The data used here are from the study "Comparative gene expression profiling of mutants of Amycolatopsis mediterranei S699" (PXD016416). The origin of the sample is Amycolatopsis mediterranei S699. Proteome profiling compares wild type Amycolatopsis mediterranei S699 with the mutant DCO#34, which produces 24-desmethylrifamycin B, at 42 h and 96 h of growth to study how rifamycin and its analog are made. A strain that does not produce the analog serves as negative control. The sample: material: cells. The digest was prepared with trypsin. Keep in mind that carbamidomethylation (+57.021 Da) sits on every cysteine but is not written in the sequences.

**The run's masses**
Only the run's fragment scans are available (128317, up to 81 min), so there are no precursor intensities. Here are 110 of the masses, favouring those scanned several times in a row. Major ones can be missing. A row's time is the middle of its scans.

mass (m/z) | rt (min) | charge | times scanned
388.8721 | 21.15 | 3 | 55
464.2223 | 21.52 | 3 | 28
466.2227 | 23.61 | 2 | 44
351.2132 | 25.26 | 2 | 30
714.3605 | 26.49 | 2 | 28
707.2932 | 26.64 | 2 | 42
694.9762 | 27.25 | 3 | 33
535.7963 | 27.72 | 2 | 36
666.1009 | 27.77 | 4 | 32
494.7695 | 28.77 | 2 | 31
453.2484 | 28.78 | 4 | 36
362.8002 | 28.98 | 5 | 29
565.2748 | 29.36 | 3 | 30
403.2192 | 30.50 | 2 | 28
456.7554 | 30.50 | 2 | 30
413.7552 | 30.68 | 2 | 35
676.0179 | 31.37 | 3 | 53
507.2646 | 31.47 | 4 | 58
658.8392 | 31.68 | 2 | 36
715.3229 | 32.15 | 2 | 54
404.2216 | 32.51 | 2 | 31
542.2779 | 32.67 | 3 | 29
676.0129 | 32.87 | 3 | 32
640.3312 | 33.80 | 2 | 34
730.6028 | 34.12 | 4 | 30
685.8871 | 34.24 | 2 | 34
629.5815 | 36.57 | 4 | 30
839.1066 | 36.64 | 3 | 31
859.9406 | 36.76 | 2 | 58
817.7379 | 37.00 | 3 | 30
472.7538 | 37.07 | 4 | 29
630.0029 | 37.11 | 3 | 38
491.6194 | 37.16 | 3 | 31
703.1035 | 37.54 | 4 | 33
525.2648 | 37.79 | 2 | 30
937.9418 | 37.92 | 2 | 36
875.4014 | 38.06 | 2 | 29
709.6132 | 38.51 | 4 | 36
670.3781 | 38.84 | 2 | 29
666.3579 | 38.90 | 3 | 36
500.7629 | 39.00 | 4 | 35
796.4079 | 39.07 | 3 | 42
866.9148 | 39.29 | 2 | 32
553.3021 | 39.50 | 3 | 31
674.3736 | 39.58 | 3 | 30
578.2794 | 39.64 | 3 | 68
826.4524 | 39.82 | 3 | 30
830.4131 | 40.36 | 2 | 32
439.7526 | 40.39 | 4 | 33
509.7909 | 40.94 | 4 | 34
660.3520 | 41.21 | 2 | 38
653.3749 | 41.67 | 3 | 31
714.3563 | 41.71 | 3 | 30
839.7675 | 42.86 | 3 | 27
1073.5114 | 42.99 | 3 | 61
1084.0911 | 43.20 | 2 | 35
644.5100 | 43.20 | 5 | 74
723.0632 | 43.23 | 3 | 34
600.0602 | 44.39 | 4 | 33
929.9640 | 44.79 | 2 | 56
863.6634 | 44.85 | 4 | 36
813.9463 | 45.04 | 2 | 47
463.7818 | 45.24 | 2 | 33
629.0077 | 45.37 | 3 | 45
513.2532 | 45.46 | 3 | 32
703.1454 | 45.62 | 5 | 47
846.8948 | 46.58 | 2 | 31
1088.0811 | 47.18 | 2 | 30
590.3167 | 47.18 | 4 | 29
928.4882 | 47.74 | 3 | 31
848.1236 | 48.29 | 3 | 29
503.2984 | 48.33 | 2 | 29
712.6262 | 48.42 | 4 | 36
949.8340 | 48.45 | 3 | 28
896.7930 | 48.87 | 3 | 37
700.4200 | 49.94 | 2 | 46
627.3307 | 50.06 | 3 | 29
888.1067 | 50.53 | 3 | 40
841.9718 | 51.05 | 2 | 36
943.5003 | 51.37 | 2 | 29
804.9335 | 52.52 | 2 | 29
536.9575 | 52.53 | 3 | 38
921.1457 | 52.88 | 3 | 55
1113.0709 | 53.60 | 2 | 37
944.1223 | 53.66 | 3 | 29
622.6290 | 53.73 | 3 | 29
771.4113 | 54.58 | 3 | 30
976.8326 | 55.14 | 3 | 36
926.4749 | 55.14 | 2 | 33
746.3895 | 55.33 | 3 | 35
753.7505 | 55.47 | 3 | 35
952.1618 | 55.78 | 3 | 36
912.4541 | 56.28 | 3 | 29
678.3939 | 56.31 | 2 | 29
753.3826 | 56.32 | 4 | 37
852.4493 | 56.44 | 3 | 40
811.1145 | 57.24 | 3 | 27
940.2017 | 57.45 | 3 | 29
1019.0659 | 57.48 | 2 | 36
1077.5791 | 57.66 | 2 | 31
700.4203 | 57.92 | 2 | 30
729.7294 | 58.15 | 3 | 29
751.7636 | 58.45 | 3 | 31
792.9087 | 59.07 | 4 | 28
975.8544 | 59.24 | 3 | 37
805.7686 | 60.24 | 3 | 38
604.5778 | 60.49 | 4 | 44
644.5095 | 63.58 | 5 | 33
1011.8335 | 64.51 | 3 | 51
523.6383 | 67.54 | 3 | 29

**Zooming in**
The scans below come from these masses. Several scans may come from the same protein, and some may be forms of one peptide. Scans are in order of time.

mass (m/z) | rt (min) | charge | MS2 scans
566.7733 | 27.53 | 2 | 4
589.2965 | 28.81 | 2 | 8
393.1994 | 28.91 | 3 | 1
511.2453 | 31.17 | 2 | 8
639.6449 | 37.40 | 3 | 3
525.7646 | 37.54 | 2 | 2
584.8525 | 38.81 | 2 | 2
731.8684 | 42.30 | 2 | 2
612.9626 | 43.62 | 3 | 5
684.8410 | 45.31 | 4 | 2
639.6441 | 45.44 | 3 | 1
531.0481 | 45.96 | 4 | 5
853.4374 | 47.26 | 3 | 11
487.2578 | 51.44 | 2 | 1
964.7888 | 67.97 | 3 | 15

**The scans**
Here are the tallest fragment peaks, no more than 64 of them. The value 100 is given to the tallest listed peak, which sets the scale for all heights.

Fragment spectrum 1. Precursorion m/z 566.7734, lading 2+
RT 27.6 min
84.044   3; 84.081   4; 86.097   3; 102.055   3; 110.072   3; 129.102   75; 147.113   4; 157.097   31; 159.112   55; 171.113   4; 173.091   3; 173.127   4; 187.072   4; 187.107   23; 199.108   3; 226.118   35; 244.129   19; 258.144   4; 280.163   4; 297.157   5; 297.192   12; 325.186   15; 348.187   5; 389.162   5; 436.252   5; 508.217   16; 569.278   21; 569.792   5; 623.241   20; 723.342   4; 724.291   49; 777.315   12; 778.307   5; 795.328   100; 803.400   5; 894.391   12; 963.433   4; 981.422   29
Proposed peptides: unknown

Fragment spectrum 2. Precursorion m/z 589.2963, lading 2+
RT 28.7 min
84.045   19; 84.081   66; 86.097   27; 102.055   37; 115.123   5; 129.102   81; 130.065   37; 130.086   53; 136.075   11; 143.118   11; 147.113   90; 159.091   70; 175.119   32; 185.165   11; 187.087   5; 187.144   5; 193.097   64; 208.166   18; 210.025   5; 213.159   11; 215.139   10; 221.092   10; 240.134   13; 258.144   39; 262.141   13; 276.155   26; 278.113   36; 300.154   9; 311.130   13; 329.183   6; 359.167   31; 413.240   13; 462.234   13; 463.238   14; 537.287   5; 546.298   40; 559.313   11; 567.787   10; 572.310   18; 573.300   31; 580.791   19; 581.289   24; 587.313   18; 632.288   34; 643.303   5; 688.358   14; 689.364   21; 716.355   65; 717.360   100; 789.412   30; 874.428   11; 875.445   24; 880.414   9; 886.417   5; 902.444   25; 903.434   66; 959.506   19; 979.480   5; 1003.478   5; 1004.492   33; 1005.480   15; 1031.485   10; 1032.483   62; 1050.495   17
Proposed peptides:
1) RISTEEWEK (99%)
From: Branched-chain-amino-acid aminotransferase (RAM_11100, A0A9R0U7N7)
Matched peaks:
- 147.113: y1
- 129.102: y1-H2O
- 159.091: W immonium
- 84.081: K-NH3 immonium
- 716.355: b6
- 130.086: y1-NH3
- 258.144: y2-H2O
- 102.055: E immonium
- 86.097: L/I immonium
- 276.155: y2
- 84.045: E-H2O immonium
- 587.313: b5
- 688.358: a6
- 462.234: y3
- 1031.485: b8
- 1003.478: y8-H2O

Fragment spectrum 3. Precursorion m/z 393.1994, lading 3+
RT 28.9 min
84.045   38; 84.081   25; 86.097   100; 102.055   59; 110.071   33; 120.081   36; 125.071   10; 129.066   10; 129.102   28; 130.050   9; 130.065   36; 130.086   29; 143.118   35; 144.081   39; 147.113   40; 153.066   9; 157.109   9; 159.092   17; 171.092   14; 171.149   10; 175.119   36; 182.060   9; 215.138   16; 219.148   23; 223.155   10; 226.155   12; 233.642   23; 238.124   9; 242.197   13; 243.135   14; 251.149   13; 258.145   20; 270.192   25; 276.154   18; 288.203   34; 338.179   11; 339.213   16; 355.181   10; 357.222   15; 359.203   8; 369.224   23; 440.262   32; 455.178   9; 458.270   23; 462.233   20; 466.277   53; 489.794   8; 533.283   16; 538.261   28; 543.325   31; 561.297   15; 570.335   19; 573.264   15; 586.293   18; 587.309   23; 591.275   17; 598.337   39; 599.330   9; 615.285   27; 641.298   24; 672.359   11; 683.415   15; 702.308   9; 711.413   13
The same neutral mass as scan 2, at another charge and at about the same time. The peaks in common include that scan's b5, y1, y2 and y3.
Proposed peptides:
1) RISTEEWEK (99%)
From: Branched-chain-amino-acid aminotransferase (RAM_11100, A0A9R0U7N7)
Matched peaks:
- 86.097: L/I immonium
- 102.055: E immonium
- 147.113: y1
- 84.045: E-H2O immonium
- 440.262: b4-H2O
- 130.086: y1-NH3
- 129.102: y1-H2O
- 270.192: b2
- 84.081: K-NH3 immonium
- 458.270: b4
- 587.309: b5
- 462.233: y3
- 258.145: y2-H2O
- 276.154: y2
- 159.092: W immonium
- 591.275: y4
- 339.213: b3-H2O
- 357.222: b3
- 573.264: y4-H2O
- 242.197: a2
- 702.308: y5-H2O

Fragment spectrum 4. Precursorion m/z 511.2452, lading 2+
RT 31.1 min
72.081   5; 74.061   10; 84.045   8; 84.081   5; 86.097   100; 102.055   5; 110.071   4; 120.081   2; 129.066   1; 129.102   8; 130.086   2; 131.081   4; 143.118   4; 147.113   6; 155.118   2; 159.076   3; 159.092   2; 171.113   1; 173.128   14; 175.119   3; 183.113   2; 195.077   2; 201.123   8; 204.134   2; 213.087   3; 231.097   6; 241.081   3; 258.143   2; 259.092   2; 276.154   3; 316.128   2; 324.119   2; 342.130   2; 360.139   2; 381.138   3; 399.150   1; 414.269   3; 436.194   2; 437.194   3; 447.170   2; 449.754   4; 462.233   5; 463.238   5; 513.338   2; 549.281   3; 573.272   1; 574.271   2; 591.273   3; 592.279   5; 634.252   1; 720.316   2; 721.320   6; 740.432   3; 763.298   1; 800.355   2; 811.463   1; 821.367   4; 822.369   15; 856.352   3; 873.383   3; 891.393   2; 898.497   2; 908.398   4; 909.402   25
Compared with scan 3, the neutral mass is about 156.10 Da lighter. Shared peaks include that scan's y1, y2, y3 and y4. Shifted by that mass: scan 3's b3 to 201.123 (b2 here).
Proposed peptides:
1) ISTEEWEK (99%)
From: Branched-chain-amino-acid aminotransferase (RAM_11100, A0A9R0U7N7)
Matched peaks:
- 86.097: L/I immonium
- 173.128: a2
- 74.061: T immonium
- 201.123: b2
- 84.045: E-H2O immonium
- 129.102: y1-H2O
- 147.113: y1
- 231.097: internal TE
- 84.081: K-NH3 immonium
- 102.055: E immonium
- 462.233: y3
- 821.367: y6
- 908.398: y7
- 276.154: y2
- 241.081: internal EE-H2O
- 591.273: y4
- 213.087: internal TE-H2O
- 360.139: internal TEE
- 159.092: W immonium
- 447.170: internal STEE
- 130.086: y1-NH3
- 259.092: internal EE
- 720.316: y5
- 316.128: internal EW
- 258.143: y2-H2O
- 183.113: b2-H2O
- 342.130: internal TEE-H2O

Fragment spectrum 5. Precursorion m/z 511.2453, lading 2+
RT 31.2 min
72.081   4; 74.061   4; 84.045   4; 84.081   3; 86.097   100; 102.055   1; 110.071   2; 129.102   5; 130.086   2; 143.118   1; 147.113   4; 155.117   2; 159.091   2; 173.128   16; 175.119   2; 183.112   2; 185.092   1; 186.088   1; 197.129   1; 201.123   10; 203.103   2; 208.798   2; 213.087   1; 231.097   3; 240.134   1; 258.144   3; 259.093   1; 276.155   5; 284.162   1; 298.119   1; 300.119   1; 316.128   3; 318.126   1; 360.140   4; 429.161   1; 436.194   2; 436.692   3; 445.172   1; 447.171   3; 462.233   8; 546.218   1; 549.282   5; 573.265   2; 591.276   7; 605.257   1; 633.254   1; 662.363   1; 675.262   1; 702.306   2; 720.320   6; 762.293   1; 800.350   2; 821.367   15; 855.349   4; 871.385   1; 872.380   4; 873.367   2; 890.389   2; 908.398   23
The same precursor as scan 4 and at about the same time. The peaks in common include that scan's b2, y1, y2, y3, y4, y5, y6 and y7.
Proposed peptides:
1) ISTEEWEK (99%)
From: Branched-chain-amino-acid aminotransferase (RAM_11100, A0A9R0U7N7)
Matched peaks:
- 86.097: L/I immonium
- 908.398: y7
- 173.128: a2
- 821.367: y6
- 201.123: b2
- 462.233: y3
- 591.276: y4
- 720.320: y5
- 129.102: y1-H2O
- 276.155: y2
- 74.061: T immonium
- 360.140: internal TEE
- 147.113: y1
- 84.045: E-H2O immonium
- 447.171: internal STEE
- 84.081: K-NH3 immonium
- 258.144: y2-H2O
- 231.097: internal TE
- 316.128: internal EW
- 573.265: y4-H2O
- 159.091: W immonium
- 130.086: y1-NH3
- 183.112: b2-H2O
- 890.389: y7-H2O
- 702.306: y5-H2O
- 203.103: internal TE-CO
- 318.126: internal STE
- 213.087: internal TE-H2O
- 298.119: internal EW-H2O
- 445.172: internal EEW
- 102.055: E immonium
- 300.119: internal STE-H2O
- 546.218: internal TEEW
- 259.093: internal EE
- 284.162: b3-H2O

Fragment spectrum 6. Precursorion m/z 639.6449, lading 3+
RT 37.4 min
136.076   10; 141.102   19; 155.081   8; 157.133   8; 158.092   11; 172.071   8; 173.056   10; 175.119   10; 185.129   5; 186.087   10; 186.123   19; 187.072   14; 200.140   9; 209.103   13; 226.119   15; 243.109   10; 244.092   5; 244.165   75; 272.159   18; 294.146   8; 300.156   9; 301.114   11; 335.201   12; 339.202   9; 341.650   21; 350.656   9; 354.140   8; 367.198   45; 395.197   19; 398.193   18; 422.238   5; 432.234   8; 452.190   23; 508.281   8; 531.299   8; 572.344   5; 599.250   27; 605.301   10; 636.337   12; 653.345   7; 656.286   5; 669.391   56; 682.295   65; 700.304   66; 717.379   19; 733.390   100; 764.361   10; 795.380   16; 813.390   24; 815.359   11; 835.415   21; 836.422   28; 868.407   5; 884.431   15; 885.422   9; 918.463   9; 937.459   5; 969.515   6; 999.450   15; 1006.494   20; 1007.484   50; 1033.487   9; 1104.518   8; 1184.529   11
Proposed peptides:
1) HAGGEFTIADGQPGALTM(+15.99)K (99%)
From: Branched-chain-amino-acid aminotransferase (RAM_11100, A0A9R0U7N7)
Matched peaks:
- 733.390: y7
- 700.304: b7
- 682.295: b7-H2O
- 669.391: y7-CH4SO
- 367.198: y7^2+
- 599.250: b6
- 813.390: b8
- 452.190: b5
- 341.650: b7-H2O^2+
- 395.197: y3
- 398.193: b8-H2O^2+
- 795.380: b8-H2O
- 884.431: b9
- 999.450: b10
- 226.119: internal QP
- 187.072: internal GE
- 209.103: b2
- 636.337: y6
- 335.201: y7-CH4SO^2+
- 158.092: internal GQ-CO
- 301.114: internal DGQ
- 1184.529: b12
- 173.056: internal DG
- 186.087: internal GQ
- 300.156: internal IAD
- 350.656: b7^2+
- 339.202: internal PGAL
- 1033.487: y10
- 918.463: y9
- 294.146: y2
- 155.081: internal PG
- 157.133: internal IA-CO
- 508.281: y4
- 1104.518: y11
- 244.092: internal GGE
- 185.129: internal IA

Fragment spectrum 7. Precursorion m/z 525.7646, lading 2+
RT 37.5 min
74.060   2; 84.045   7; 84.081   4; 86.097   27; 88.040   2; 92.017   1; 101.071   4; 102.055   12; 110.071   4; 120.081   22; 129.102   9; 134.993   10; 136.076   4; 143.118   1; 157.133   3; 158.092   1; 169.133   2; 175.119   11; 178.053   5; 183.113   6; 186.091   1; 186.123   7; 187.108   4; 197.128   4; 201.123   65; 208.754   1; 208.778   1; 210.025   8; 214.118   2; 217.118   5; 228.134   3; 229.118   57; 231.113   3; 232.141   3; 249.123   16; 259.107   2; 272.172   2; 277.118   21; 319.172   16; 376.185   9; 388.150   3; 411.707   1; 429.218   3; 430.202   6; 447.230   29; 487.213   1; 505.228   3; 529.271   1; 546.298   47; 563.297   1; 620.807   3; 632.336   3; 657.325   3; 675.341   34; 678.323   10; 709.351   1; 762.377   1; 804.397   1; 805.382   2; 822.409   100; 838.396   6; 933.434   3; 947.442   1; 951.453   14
Proposed peptides:
1) VEFEVQSGR (99%)
From: Cold shock protein (RAM_43915, A0A9R0UDV3)
Matched peaks:
- 822.409: y7
- 201.123: a2
- 229.118: b2
- 546.298: y5
- 675.341: y6
- 447.230: y4
- 120.081: F immonium
- 277.118: internal EF
- 249.123: internal EF-CO
- 319.172: y3
- 951.453: y8
- 102.055: E immonium
- 175.119: y1
- 376.185: b3
- 84.045: E-H2O immonium
- 430.202: y4-NH3
- 101.071: Q immonium
- 429.218: y4-H2O
- 933.434: y8-H2O
- 228.134: internal VQ
- 505.228: b4
- 232.141: y2
- 657.325: y6-H2O
- 805.382: y7-NH3
- 259.107: internal EF-H2O
- 158.092: y1-NH3
- 529.271: y5-NH3
- 411.707: y7^2+
- 487.213: b4-H2O
- 804.397: y7-H2O

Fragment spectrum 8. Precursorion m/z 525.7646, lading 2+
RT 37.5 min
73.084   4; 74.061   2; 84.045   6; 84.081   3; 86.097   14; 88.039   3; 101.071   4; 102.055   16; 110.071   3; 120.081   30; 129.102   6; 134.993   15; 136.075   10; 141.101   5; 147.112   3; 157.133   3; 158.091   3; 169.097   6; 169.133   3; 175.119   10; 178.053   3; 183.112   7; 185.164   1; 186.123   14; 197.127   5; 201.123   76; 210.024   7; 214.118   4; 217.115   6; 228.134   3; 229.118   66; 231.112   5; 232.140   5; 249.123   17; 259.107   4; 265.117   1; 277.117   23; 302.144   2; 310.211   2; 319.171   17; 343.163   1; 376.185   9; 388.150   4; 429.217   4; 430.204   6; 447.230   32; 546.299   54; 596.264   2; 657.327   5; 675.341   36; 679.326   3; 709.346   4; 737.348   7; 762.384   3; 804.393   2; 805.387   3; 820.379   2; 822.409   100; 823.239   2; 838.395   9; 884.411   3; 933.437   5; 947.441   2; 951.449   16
Same precursor as scan 7 and at about the same time. The peaks in common include scan 7's y1, y2, y3, y4, y5, y6, y7 and y8.
Proposed peptides:
1) VEFEVQSGR (99%)
From: Cold shock protein (RAM_43915, A0A9R0UDV3)
Matched peaks:
- 822.409: y7
- 201.123: a2
- 229.118: b2
- 546.299: y5
- 675.341: y6
- 447.230: y4
- 120.081: F immonium
- 277.117: internal EF
- 249.123: internal EF-CO
- 319.171: y3
- 102.055: E immonium
- 951.449: y8
- 175.119: y1
- 376.185: b3
- 430.204: y4-NH3
- 84.045: E-H2O immonium
- 933.437: y8-H2O
- 232.140: y2
- 657.327: y6-H2O
- 101.071: Q immonium
- 429.217: y4-H2O
- 259.107: internal EF-H2O
- 228.134: internal VQ
- 805.387: y7-NH3
- 158.091: y1-NH3
- 302.144: y3-NH3
- 804.393: y7-H2O

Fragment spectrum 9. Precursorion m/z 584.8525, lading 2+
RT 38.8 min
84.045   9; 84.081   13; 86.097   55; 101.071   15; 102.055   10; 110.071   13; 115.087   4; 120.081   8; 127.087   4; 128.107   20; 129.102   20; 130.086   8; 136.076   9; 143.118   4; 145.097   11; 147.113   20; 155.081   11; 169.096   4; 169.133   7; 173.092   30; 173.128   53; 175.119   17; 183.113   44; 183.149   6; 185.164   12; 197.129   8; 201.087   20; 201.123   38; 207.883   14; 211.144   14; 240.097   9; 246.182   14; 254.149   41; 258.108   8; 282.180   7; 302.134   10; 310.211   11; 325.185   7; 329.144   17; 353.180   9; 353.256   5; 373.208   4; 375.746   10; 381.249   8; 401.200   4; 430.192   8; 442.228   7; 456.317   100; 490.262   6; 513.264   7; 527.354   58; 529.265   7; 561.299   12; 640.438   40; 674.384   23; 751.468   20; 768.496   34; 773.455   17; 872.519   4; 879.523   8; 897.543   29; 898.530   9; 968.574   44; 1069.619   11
Proposed peptides: not identified
Several fragments fit a peptide of similar m/z: AAGPVVLAVTDR [z=2] - y1 175.119, y4 490.262, y5 561.299, y6 674.384, y7 773.455, y8 872.519

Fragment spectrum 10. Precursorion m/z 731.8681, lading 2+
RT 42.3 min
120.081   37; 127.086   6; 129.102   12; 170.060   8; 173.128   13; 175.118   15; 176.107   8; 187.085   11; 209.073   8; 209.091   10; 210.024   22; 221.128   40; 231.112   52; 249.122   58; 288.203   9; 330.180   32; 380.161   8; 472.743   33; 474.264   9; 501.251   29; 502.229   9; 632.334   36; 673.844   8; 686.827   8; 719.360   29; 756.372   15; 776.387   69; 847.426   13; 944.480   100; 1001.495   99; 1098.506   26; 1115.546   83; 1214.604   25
Proposed peptides:
1) FTVNGPAGSGTGELR (99%)
From: YtkA-like domain-containing protein (RAM_02065, A0A9R0NQS9)
Matched peaks:
- 944.480: y10
- 1001.495: y11
- 1115.546: y12
- 776.387: y8
- 249.122: b2
- 231.112: b2-H2O
- 221.128: a2
- 120.081: F immonium
- 632.334: y6
- 472.743: y10^2+
- 330.180: b3-H2O
- 501.251: y11^2+
- 719.360: y7
- 1098.506: y12-NH3
- 1214.604: y13
- 175.118: y1
- 847.426: y9
- 474.264: y4
- 502.229: b5-NH3
- 288.203: y2

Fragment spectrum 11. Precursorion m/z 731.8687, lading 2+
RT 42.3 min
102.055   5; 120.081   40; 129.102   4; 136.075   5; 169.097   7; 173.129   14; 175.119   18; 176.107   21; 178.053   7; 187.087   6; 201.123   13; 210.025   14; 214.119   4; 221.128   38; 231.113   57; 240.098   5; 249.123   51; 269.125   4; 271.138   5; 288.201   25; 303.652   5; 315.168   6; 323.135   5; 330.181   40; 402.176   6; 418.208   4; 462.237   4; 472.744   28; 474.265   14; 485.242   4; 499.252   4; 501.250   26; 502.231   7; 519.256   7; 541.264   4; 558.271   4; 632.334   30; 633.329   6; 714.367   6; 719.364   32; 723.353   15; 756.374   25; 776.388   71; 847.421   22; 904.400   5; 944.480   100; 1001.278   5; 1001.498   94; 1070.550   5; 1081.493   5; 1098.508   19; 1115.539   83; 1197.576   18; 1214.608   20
The same precursor as scan 10 and at about the same time. Recurring here: scan 10's y8, y9, y10, y10^2+, y11, y11^2+, y12 and y13.
Proposed peptides:
1) FTVNGPAGSGTGELR (99%)
From: YtkA-like domain-containing protein (RAM_02065, A0A9R0NQS9)
Matched peaks:
- 944.480: y10
- 1001.498: y11
- 1115.539: y12
- 776.388: y8
- 231.113: b2-H2O
- 249.123: b2
- 120.081: F immonium
- 330.181: b3-H2O
- 221.128: a2
- 719.364: y7
- 632.334: y6
- 472.744: y10^2+
- 501.250: y11^2+
- 288.201: y2
- 847.421: y9
- 1214.608: y13
- 1098.508: y12-NH3
- 1197.576: y13-NH3
- 175.119: y1
- 723.353: precursor-NH3^2+
- 173.129: internal TV-CO
- 474.265: y4
- 201.123: internal TV
- 519.256: b5
- 169.097: internal PA
- 502.231: b5-NH3
- 315.168: internal TVN
- 271.138: internal VNG
- 102.055: E immonium
- 462.237: b4
- 214.119: internal VN
- 558.271: y12^2+
- 269.125: internal NGP

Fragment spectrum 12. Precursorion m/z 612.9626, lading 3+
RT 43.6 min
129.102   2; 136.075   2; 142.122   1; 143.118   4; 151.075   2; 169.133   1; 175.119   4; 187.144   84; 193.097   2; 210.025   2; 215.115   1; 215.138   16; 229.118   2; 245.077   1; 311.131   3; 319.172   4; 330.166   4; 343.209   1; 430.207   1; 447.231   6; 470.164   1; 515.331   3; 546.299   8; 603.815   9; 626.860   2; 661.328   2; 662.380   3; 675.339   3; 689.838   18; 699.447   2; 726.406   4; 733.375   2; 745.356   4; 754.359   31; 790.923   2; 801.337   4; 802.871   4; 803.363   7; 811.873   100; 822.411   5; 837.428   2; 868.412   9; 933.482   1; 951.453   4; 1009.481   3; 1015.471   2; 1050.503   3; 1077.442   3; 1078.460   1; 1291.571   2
Compared with scan 7, the neutral mass is about 786.35 Da heavier. Shared peaks include scan 7's y1, y3, y4, y5, y6, y7 and y8. Moved by the same mass: that scan's b2 to 1015.471 (b9 here), b4 to 1291.571 (b11 here).
Proposed peptides:
1) TLDEGDRVEFEVQSGR (99%)
From: Cold shock protein (RAM_43915, A0A9R0UDV3)
Matched peaks:
- 811.873: y14^2+
- 187.144: a2
- 754.359: y13^2+
- 689.838: y12^2+
- 215.138: b2
- 603.815: y10^2+
- 868.412: y15^2+
- 546.299: y5
- 447.231: y4
- 822.411: y7
- 745.356: y13-H2O^2+
- 175.119: y1
- 330.166: b3
- 802.871: y14-H2O^2+
- 951.453: y8
- 319.172: y3
- 675.339: y6
- 1015.471: b9
- 661.328: y11^2+
- 229.118: internal LD
- 1291.571: b11
- 430.207: y4-NH3
- 245.077: internal DE
- 215.115: y2-NH3

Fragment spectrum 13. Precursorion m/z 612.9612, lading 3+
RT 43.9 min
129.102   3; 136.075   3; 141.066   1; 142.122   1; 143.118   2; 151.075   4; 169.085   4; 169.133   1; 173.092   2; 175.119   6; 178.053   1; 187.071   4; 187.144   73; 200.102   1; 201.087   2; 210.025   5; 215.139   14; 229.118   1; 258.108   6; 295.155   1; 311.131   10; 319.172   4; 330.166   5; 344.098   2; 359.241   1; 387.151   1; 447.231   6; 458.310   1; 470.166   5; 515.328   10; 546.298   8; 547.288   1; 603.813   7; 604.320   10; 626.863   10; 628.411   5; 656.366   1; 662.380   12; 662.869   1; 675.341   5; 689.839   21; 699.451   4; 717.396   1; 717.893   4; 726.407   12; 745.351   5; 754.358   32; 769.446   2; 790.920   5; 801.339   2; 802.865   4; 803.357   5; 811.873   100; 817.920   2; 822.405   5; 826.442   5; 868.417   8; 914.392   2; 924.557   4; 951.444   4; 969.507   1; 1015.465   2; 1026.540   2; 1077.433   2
The same precursor as scan 12 and at about the same time. Recurring here: scan 12's y6, y7, y8, y10^2+, y12^2+, y13^2+, y14^2+ and y15^2+.
Proposed peptides:
1) TLDEGDRVEFEVQSGR (99%)
From: Cold shock protein (RAM_43915, A0A9R0UDV3)
Matched peaks:
- 811.873: y14^2+
- 187.144: a2
- 754.358: y13^2+
- 689.839: y12^2+
- 215.139: b2
- 604.320: y10^2+ isotope
- 546.298: y5
- 868.417: y15^2+
- 603.813: y10^2+
- 447.231: y4
- 175.119: y1
- 745.351: y13-H2O^2+
- 822.405: y7
- 330.166: b3
- 675.341: y6
- 802.865: y14-H2O^2+
- 951.444: y8
- 319.172: y3
- 1015.465: b9
- 229.118: internal LD
Likely co-fragmented peptide: ADAEQAGRDPQALGVALR [z=3] - b2 187.071, b3 258.108, y3 359.241, b4 387.151, y4 458.310, y5 515.328, y6 628.411, y7 699.451, b9 914.392, y9 924.557

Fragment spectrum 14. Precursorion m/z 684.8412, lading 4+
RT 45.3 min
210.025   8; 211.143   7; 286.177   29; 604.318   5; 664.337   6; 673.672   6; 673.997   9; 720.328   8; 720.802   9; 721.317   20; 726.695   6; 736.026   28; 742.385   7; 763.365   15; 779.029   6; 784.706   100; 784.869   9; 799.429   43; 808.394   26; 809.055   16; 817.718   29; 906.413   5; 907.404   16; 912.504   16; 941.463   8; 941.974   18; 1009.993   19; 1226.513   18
Proposed peptides:
1) LREELTGIQEGTRPDADHWM(+15.99)VPLG (90%)
From: Branched-chain-amino-acid aminotransferase (RAM_11100, A0A9R0U7N7)
Matched peaks:
- 784.706: b20^3+
- 799.429: b7
- 286.177: y3
- 817.718: b21^3+
- 1009.993: b18^2+
- 912.504: b8
- 941.463: b17^2+
- 211.143: internal PL
- 742.385: b13^2+
- 664.337: b12^2+
- 673.672: b18^3+

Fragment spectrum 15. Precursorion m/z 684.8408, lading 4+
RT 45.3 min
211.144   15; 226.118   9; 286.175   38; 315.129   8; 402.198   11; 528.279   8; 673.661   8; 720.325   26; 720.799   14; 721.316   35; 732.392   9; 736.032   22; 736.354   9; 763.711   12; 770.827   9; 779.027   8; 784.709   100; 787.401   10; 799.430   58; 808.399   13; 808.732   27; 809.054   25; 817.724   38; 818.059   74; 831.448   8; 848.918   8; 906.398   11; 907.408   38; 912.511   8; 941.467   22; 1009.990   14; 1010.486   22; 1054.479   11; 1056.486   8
The same precursor as scan 14 and at about the same time. Shared peaks include that scan's b7, b8, b17^2+, b18^2+, b18^3+, b20^3+, b21^3+ and y3.
Proposed peptides:
1) LREELTGIQEGTRPDADHWM(+15.99)VPLG (90%)
From: Branched-chain-amino-acid aminotransferase (RAM_11100, A0A9R0U7N7)
Matched peaks:
- 784.709: b20^3+
- 818.059: b21^3+ isotope
- 799.430: b7
- 817.724: b21^3+
- 286.175: y3
- 941.467: b17^2+
- 1010.486: b18^2+ isotope
- 211.144: internal PL
- 1009.990: b18^2+
- 673.661: b18^3+
- 315.129: internal QEG
- 912.511: b8
- 528.279: b4

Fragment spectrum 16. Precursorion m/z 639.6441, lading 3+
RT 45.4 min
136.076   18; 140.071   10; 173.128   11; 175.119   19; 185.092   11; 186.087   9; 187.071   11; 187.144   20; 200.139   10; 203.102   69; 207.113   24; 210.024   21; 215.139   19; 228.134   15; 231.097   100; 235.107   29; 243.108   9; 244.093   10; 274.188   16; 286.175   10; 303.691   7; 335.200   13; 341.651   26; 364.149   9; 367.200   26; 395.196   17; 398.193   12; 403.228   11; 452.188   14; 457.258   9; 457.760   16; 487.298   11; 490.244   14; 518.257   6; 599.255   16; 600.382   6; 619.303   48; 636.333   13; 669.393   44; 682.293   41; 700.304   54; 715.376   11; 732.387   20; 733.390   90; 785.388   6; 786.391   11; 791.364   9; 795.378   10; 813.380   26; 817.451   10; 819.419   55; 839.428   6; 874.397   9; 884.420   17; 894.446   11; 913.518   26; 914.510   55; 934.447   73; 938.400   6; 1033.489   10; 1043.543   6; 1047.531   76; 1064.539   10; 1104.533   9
Same precursor as scan 6, but 8 min later. Recurring here: that scan's b8, b9, y3, y6, y7, y7^2+, y10 and y11.
Proposed peptides:
1) HAGGEFTIADGQPGALTM(+15.99)K (90%)
From: Branched-chain-amino-acid aminotransferase (RAM_11100, A0A9R0U7N7)
Matched peaks:
- 733.390: y7
- 700.304: b7
- 619.303: y6-NH3
- 669.393: y7-CH4SO
- 682.293: b7-H2O
- 341.651: b7-H2O^2+
- 813.380: b8
- 367.200: y7^2+
- 395.196: y3
- 884.420: b9
- 599.255: b6
- 452.188: b5
- 636.333: y6
- 335.200: y7-CH4SO^2+
- 398.193: b8-H2O^2+
- 715.376: y7-H2O
- 1033.489: y10
- 244.093: internal GGE
- 795.378: b8-H2O
- 286.175: internal TIA
- 186.087: internal AGG
- 1104.533: y11
- 785.388: a8

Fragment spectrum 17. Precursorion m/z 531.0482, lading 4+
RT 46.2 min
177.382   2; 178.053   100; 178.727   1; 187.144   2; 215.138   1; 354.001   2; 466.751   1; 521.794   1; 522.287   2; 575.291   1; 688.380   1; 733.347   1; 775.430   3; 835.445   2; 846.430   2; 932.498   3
Proposed peptides: unidentified

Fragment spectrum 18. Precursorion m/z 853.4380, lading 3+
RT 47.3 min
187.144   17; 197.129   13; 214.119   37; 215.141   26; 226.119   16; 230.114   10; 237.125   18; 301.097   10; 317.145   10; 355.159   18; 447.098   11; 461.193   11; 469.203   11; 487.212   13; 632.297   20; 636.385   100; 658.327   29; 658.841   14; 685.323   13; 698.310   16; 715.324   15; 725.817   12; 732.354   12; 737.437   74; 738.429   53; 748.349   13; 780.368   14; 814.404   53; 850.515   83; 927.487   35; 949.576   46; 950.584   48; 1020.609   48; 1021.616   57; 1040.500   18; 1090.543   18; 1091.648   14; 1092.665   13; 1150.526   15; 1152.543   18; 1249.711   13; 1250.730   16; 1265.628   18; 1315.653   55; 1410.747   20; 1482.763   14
Proposed peptides:
1) AAASGELTETFACGTAAVITPVGHVK (90%)
From: Branched-chain-amino-acid aminotransferase (RAM_11100, A0A9R0U7N7)
Matched peaks:
- 636.385: y6
- 850.515: y8
- 737.437: y7
- 1021.616: y10 isotope
- 950.584: y9 isotope
- 1020.609: y10
- 949.576: y9
- 214.119: b3
- 1091.648: y11
- 487.212: b6
- 1249.711: y13
- 469.203: b6-H2O
- 230.114: internal AAS

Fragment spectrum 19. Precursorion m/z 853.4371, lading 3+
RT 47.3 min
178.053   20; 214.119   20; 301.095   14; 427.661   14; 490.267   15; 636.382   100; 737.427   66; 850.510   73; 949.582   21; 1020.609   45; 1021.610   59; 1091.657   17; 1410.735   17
The same precursor as scan 18 and at about the same time. The peaks in common include scan 18's b3, y6, y7, y8, y9, y10 and y11.
Proposed peptides:
1) AAASGELTETFACGTAAVITPVGHVK (90%)
From: Branched-chain-amino-acid aminotransferase (RAM_11100, A0A9R0U7N7)
Matched peaks:
- 636.382: y6
- 850.510: y8
- 737.427: y7
- 1020.609: y10
- 949.582: y9
- 214.119: b3
- 1091.657: y11

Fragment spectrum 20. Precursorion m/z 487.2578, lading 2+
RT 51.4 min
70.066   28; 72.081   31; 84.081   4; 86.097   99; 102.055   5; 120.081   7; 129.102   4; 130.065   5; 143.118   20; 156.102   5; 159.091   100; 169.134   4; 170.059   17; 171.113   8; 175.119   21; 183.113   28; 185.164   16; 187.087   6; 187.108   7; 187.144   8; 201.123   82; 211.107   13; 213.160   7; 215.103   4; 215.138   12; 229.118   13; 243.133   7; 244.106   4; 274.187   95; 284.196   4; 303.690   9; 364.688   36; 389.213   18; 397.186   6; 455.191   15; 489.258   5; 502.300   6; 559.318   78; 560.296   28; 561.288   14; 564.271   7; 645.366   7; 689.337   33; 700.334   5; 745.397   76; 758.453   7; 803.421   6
Proposed peptides:
1) EVWGLDVR (99%)
From: YtkA-like domain-containing protein (RAM_02065, A0A9R0NQS9)
Matched peaks:
- 159.091: W immonium
- 86.097: L/I immonium
- 274.187: y2
- 201.123: a2
- 559.318: y5
- 745.397: y6
- 364.688: y6-NH3^2+
- 72.081: V immonium
- 175.119: y1
- 143.118: internal GL-CO
- 389.213: y3
- 229.118: b2
- 211.107: b2-H2O
- 171.113: internal GL
- 187.108: internal DV-CO
- 397.186: b3-H2O
- 502.300: y4
- 700.334: b6
- 102.055: a1
- 244.106: internal WG
- 215.103: internal DV

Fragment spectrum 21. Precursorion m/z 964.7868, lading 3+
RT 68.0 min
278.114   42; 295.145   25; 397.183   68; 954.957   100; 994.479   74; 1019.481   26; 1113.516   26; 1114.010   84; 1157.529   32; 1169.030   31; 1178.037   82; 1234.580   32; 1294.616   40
Proposed peptides:
1) GYGFIESTEGPDVFVHYSAIQSEGFR (90%)
From: Cold shock protein (RAM_43915, A0A9R0UDV3)
Matched peaks:
- 954.957: y17^2+
- 1178.037: y21^2+
- 994.479: y9
- 278.114: b3
- 1294.616: y11
- 1234.580: y22^2+
- 1169.030: y21-H2O^2+
- 1019.481: y18^2+
- 1113.516: y20^2+

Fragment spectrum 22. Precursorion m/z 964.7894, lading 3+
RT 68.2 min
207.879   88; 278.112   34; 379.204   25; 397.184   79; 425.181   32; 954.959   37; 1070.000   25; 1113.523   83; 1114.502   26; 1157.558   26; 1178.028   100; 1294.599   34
The same precursor as scan 21 and at about the same time. Shared peaks include that scan's b3, y11, y17^2+, y20^2+ and y21^2+.
Proposed peptides:
1) GYGFIESTEGPDVFVHYSAIQSEGFR (90%)
From: Cold shock protein (RAM_43915, A0A9R0UDV3)
Matched peaks:
- 1178.028: y21^2+
- 1113.523: y20^2+
- 397.184: a4
- 954.959: y17^2+
- 1294.599: y11
- 278.112: b3
- 425.181: b4
- 1157.558: y10
- 1070.000: y19^2+
- 379.204: y3

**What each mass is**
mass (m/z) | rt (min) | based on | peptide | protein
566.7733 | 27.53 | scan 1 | unassigned | -
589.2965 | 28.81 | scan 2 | RISTEEWEK | Branched-chain-amino-acid aminotransferase (A0A9R0U7N7)
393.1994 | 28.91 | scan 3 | RISTEEWEK | Branched-chain-amino-acid aminotransferase (A0A9R0U7N7)
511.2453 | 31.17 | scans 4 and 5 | ISTEEWEK | Branched-chain-amino-acid aminotransferase (A0A9R0U7N7)
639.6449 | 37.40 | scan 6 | HAGGEFTIADGQPGALTM(+15.99)K | Branched-chain-amino-acid aminotransferase (A0A9R0U7N7)
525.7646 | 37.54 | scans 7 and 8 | VEFEVQSGR | Cold shock protein (A0A9R0UDV3)
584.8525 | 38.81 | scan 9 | unassigned | -
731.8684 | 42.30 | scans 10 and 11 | FTVNGPAGSGTGELR | YtkA-like domain-containing protein (A0A9R0NQS9)
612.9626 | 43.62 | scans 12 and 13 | TLDEGDRVEFEVQSGR | Cold shock protein (A0A9R0UDV3)
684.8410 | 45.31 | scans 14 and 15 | LREELTGIQEGTRPDADHWM(+15.99)VPLG | Branched-chain-amino-acid aminotransferase (A0A9R0U7N7)
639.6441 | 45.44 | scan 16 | HAGGEFTIADGQPGALTM(+15.99)K | Branched-chain-amino-acid aminotransferase (A0A9R0U7N7)
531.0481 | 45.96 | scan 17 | unassigned | -
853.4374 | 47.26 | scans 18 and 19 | AAASGELTETFACGTAAVITPVGHVK | Branched-chain-amino-acid aminotransferase (A0A9R0U7N7)
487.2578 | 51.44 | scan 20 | EVWGLDVR | YtkA-like domain-containing protein (A0A9R0NQS9)
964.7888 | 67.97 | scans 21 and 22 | GYGFIESTEGPDVFVHYSAIQSEGFR | Cold shock protein (A0A9R0UDV3)

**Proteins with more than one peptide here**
- Scans 2, 3, 4, 5, 6, 14, 15, 16, 18 and 19: 5 peptides of Branched-chain-amino-acid aminotransferase (RAM_11100, A0A9R0U7N7). These scans cover residues 259-336 of its 336 residues.
- Scans 7, 8, 12, 13, 21 and 22: 3 peptides of Cold shock protein (RAM_43915, A0A9R0UDV3). These scans cover residues 14-55 of its 68 residues.
- Scans 10, 11 and 20: 2 peptides of YtkA-like domain-containing protein (RAM_02065, A0A9R0NQS9). These scans cover residues 98-105 and 117-131 of its 181 residues.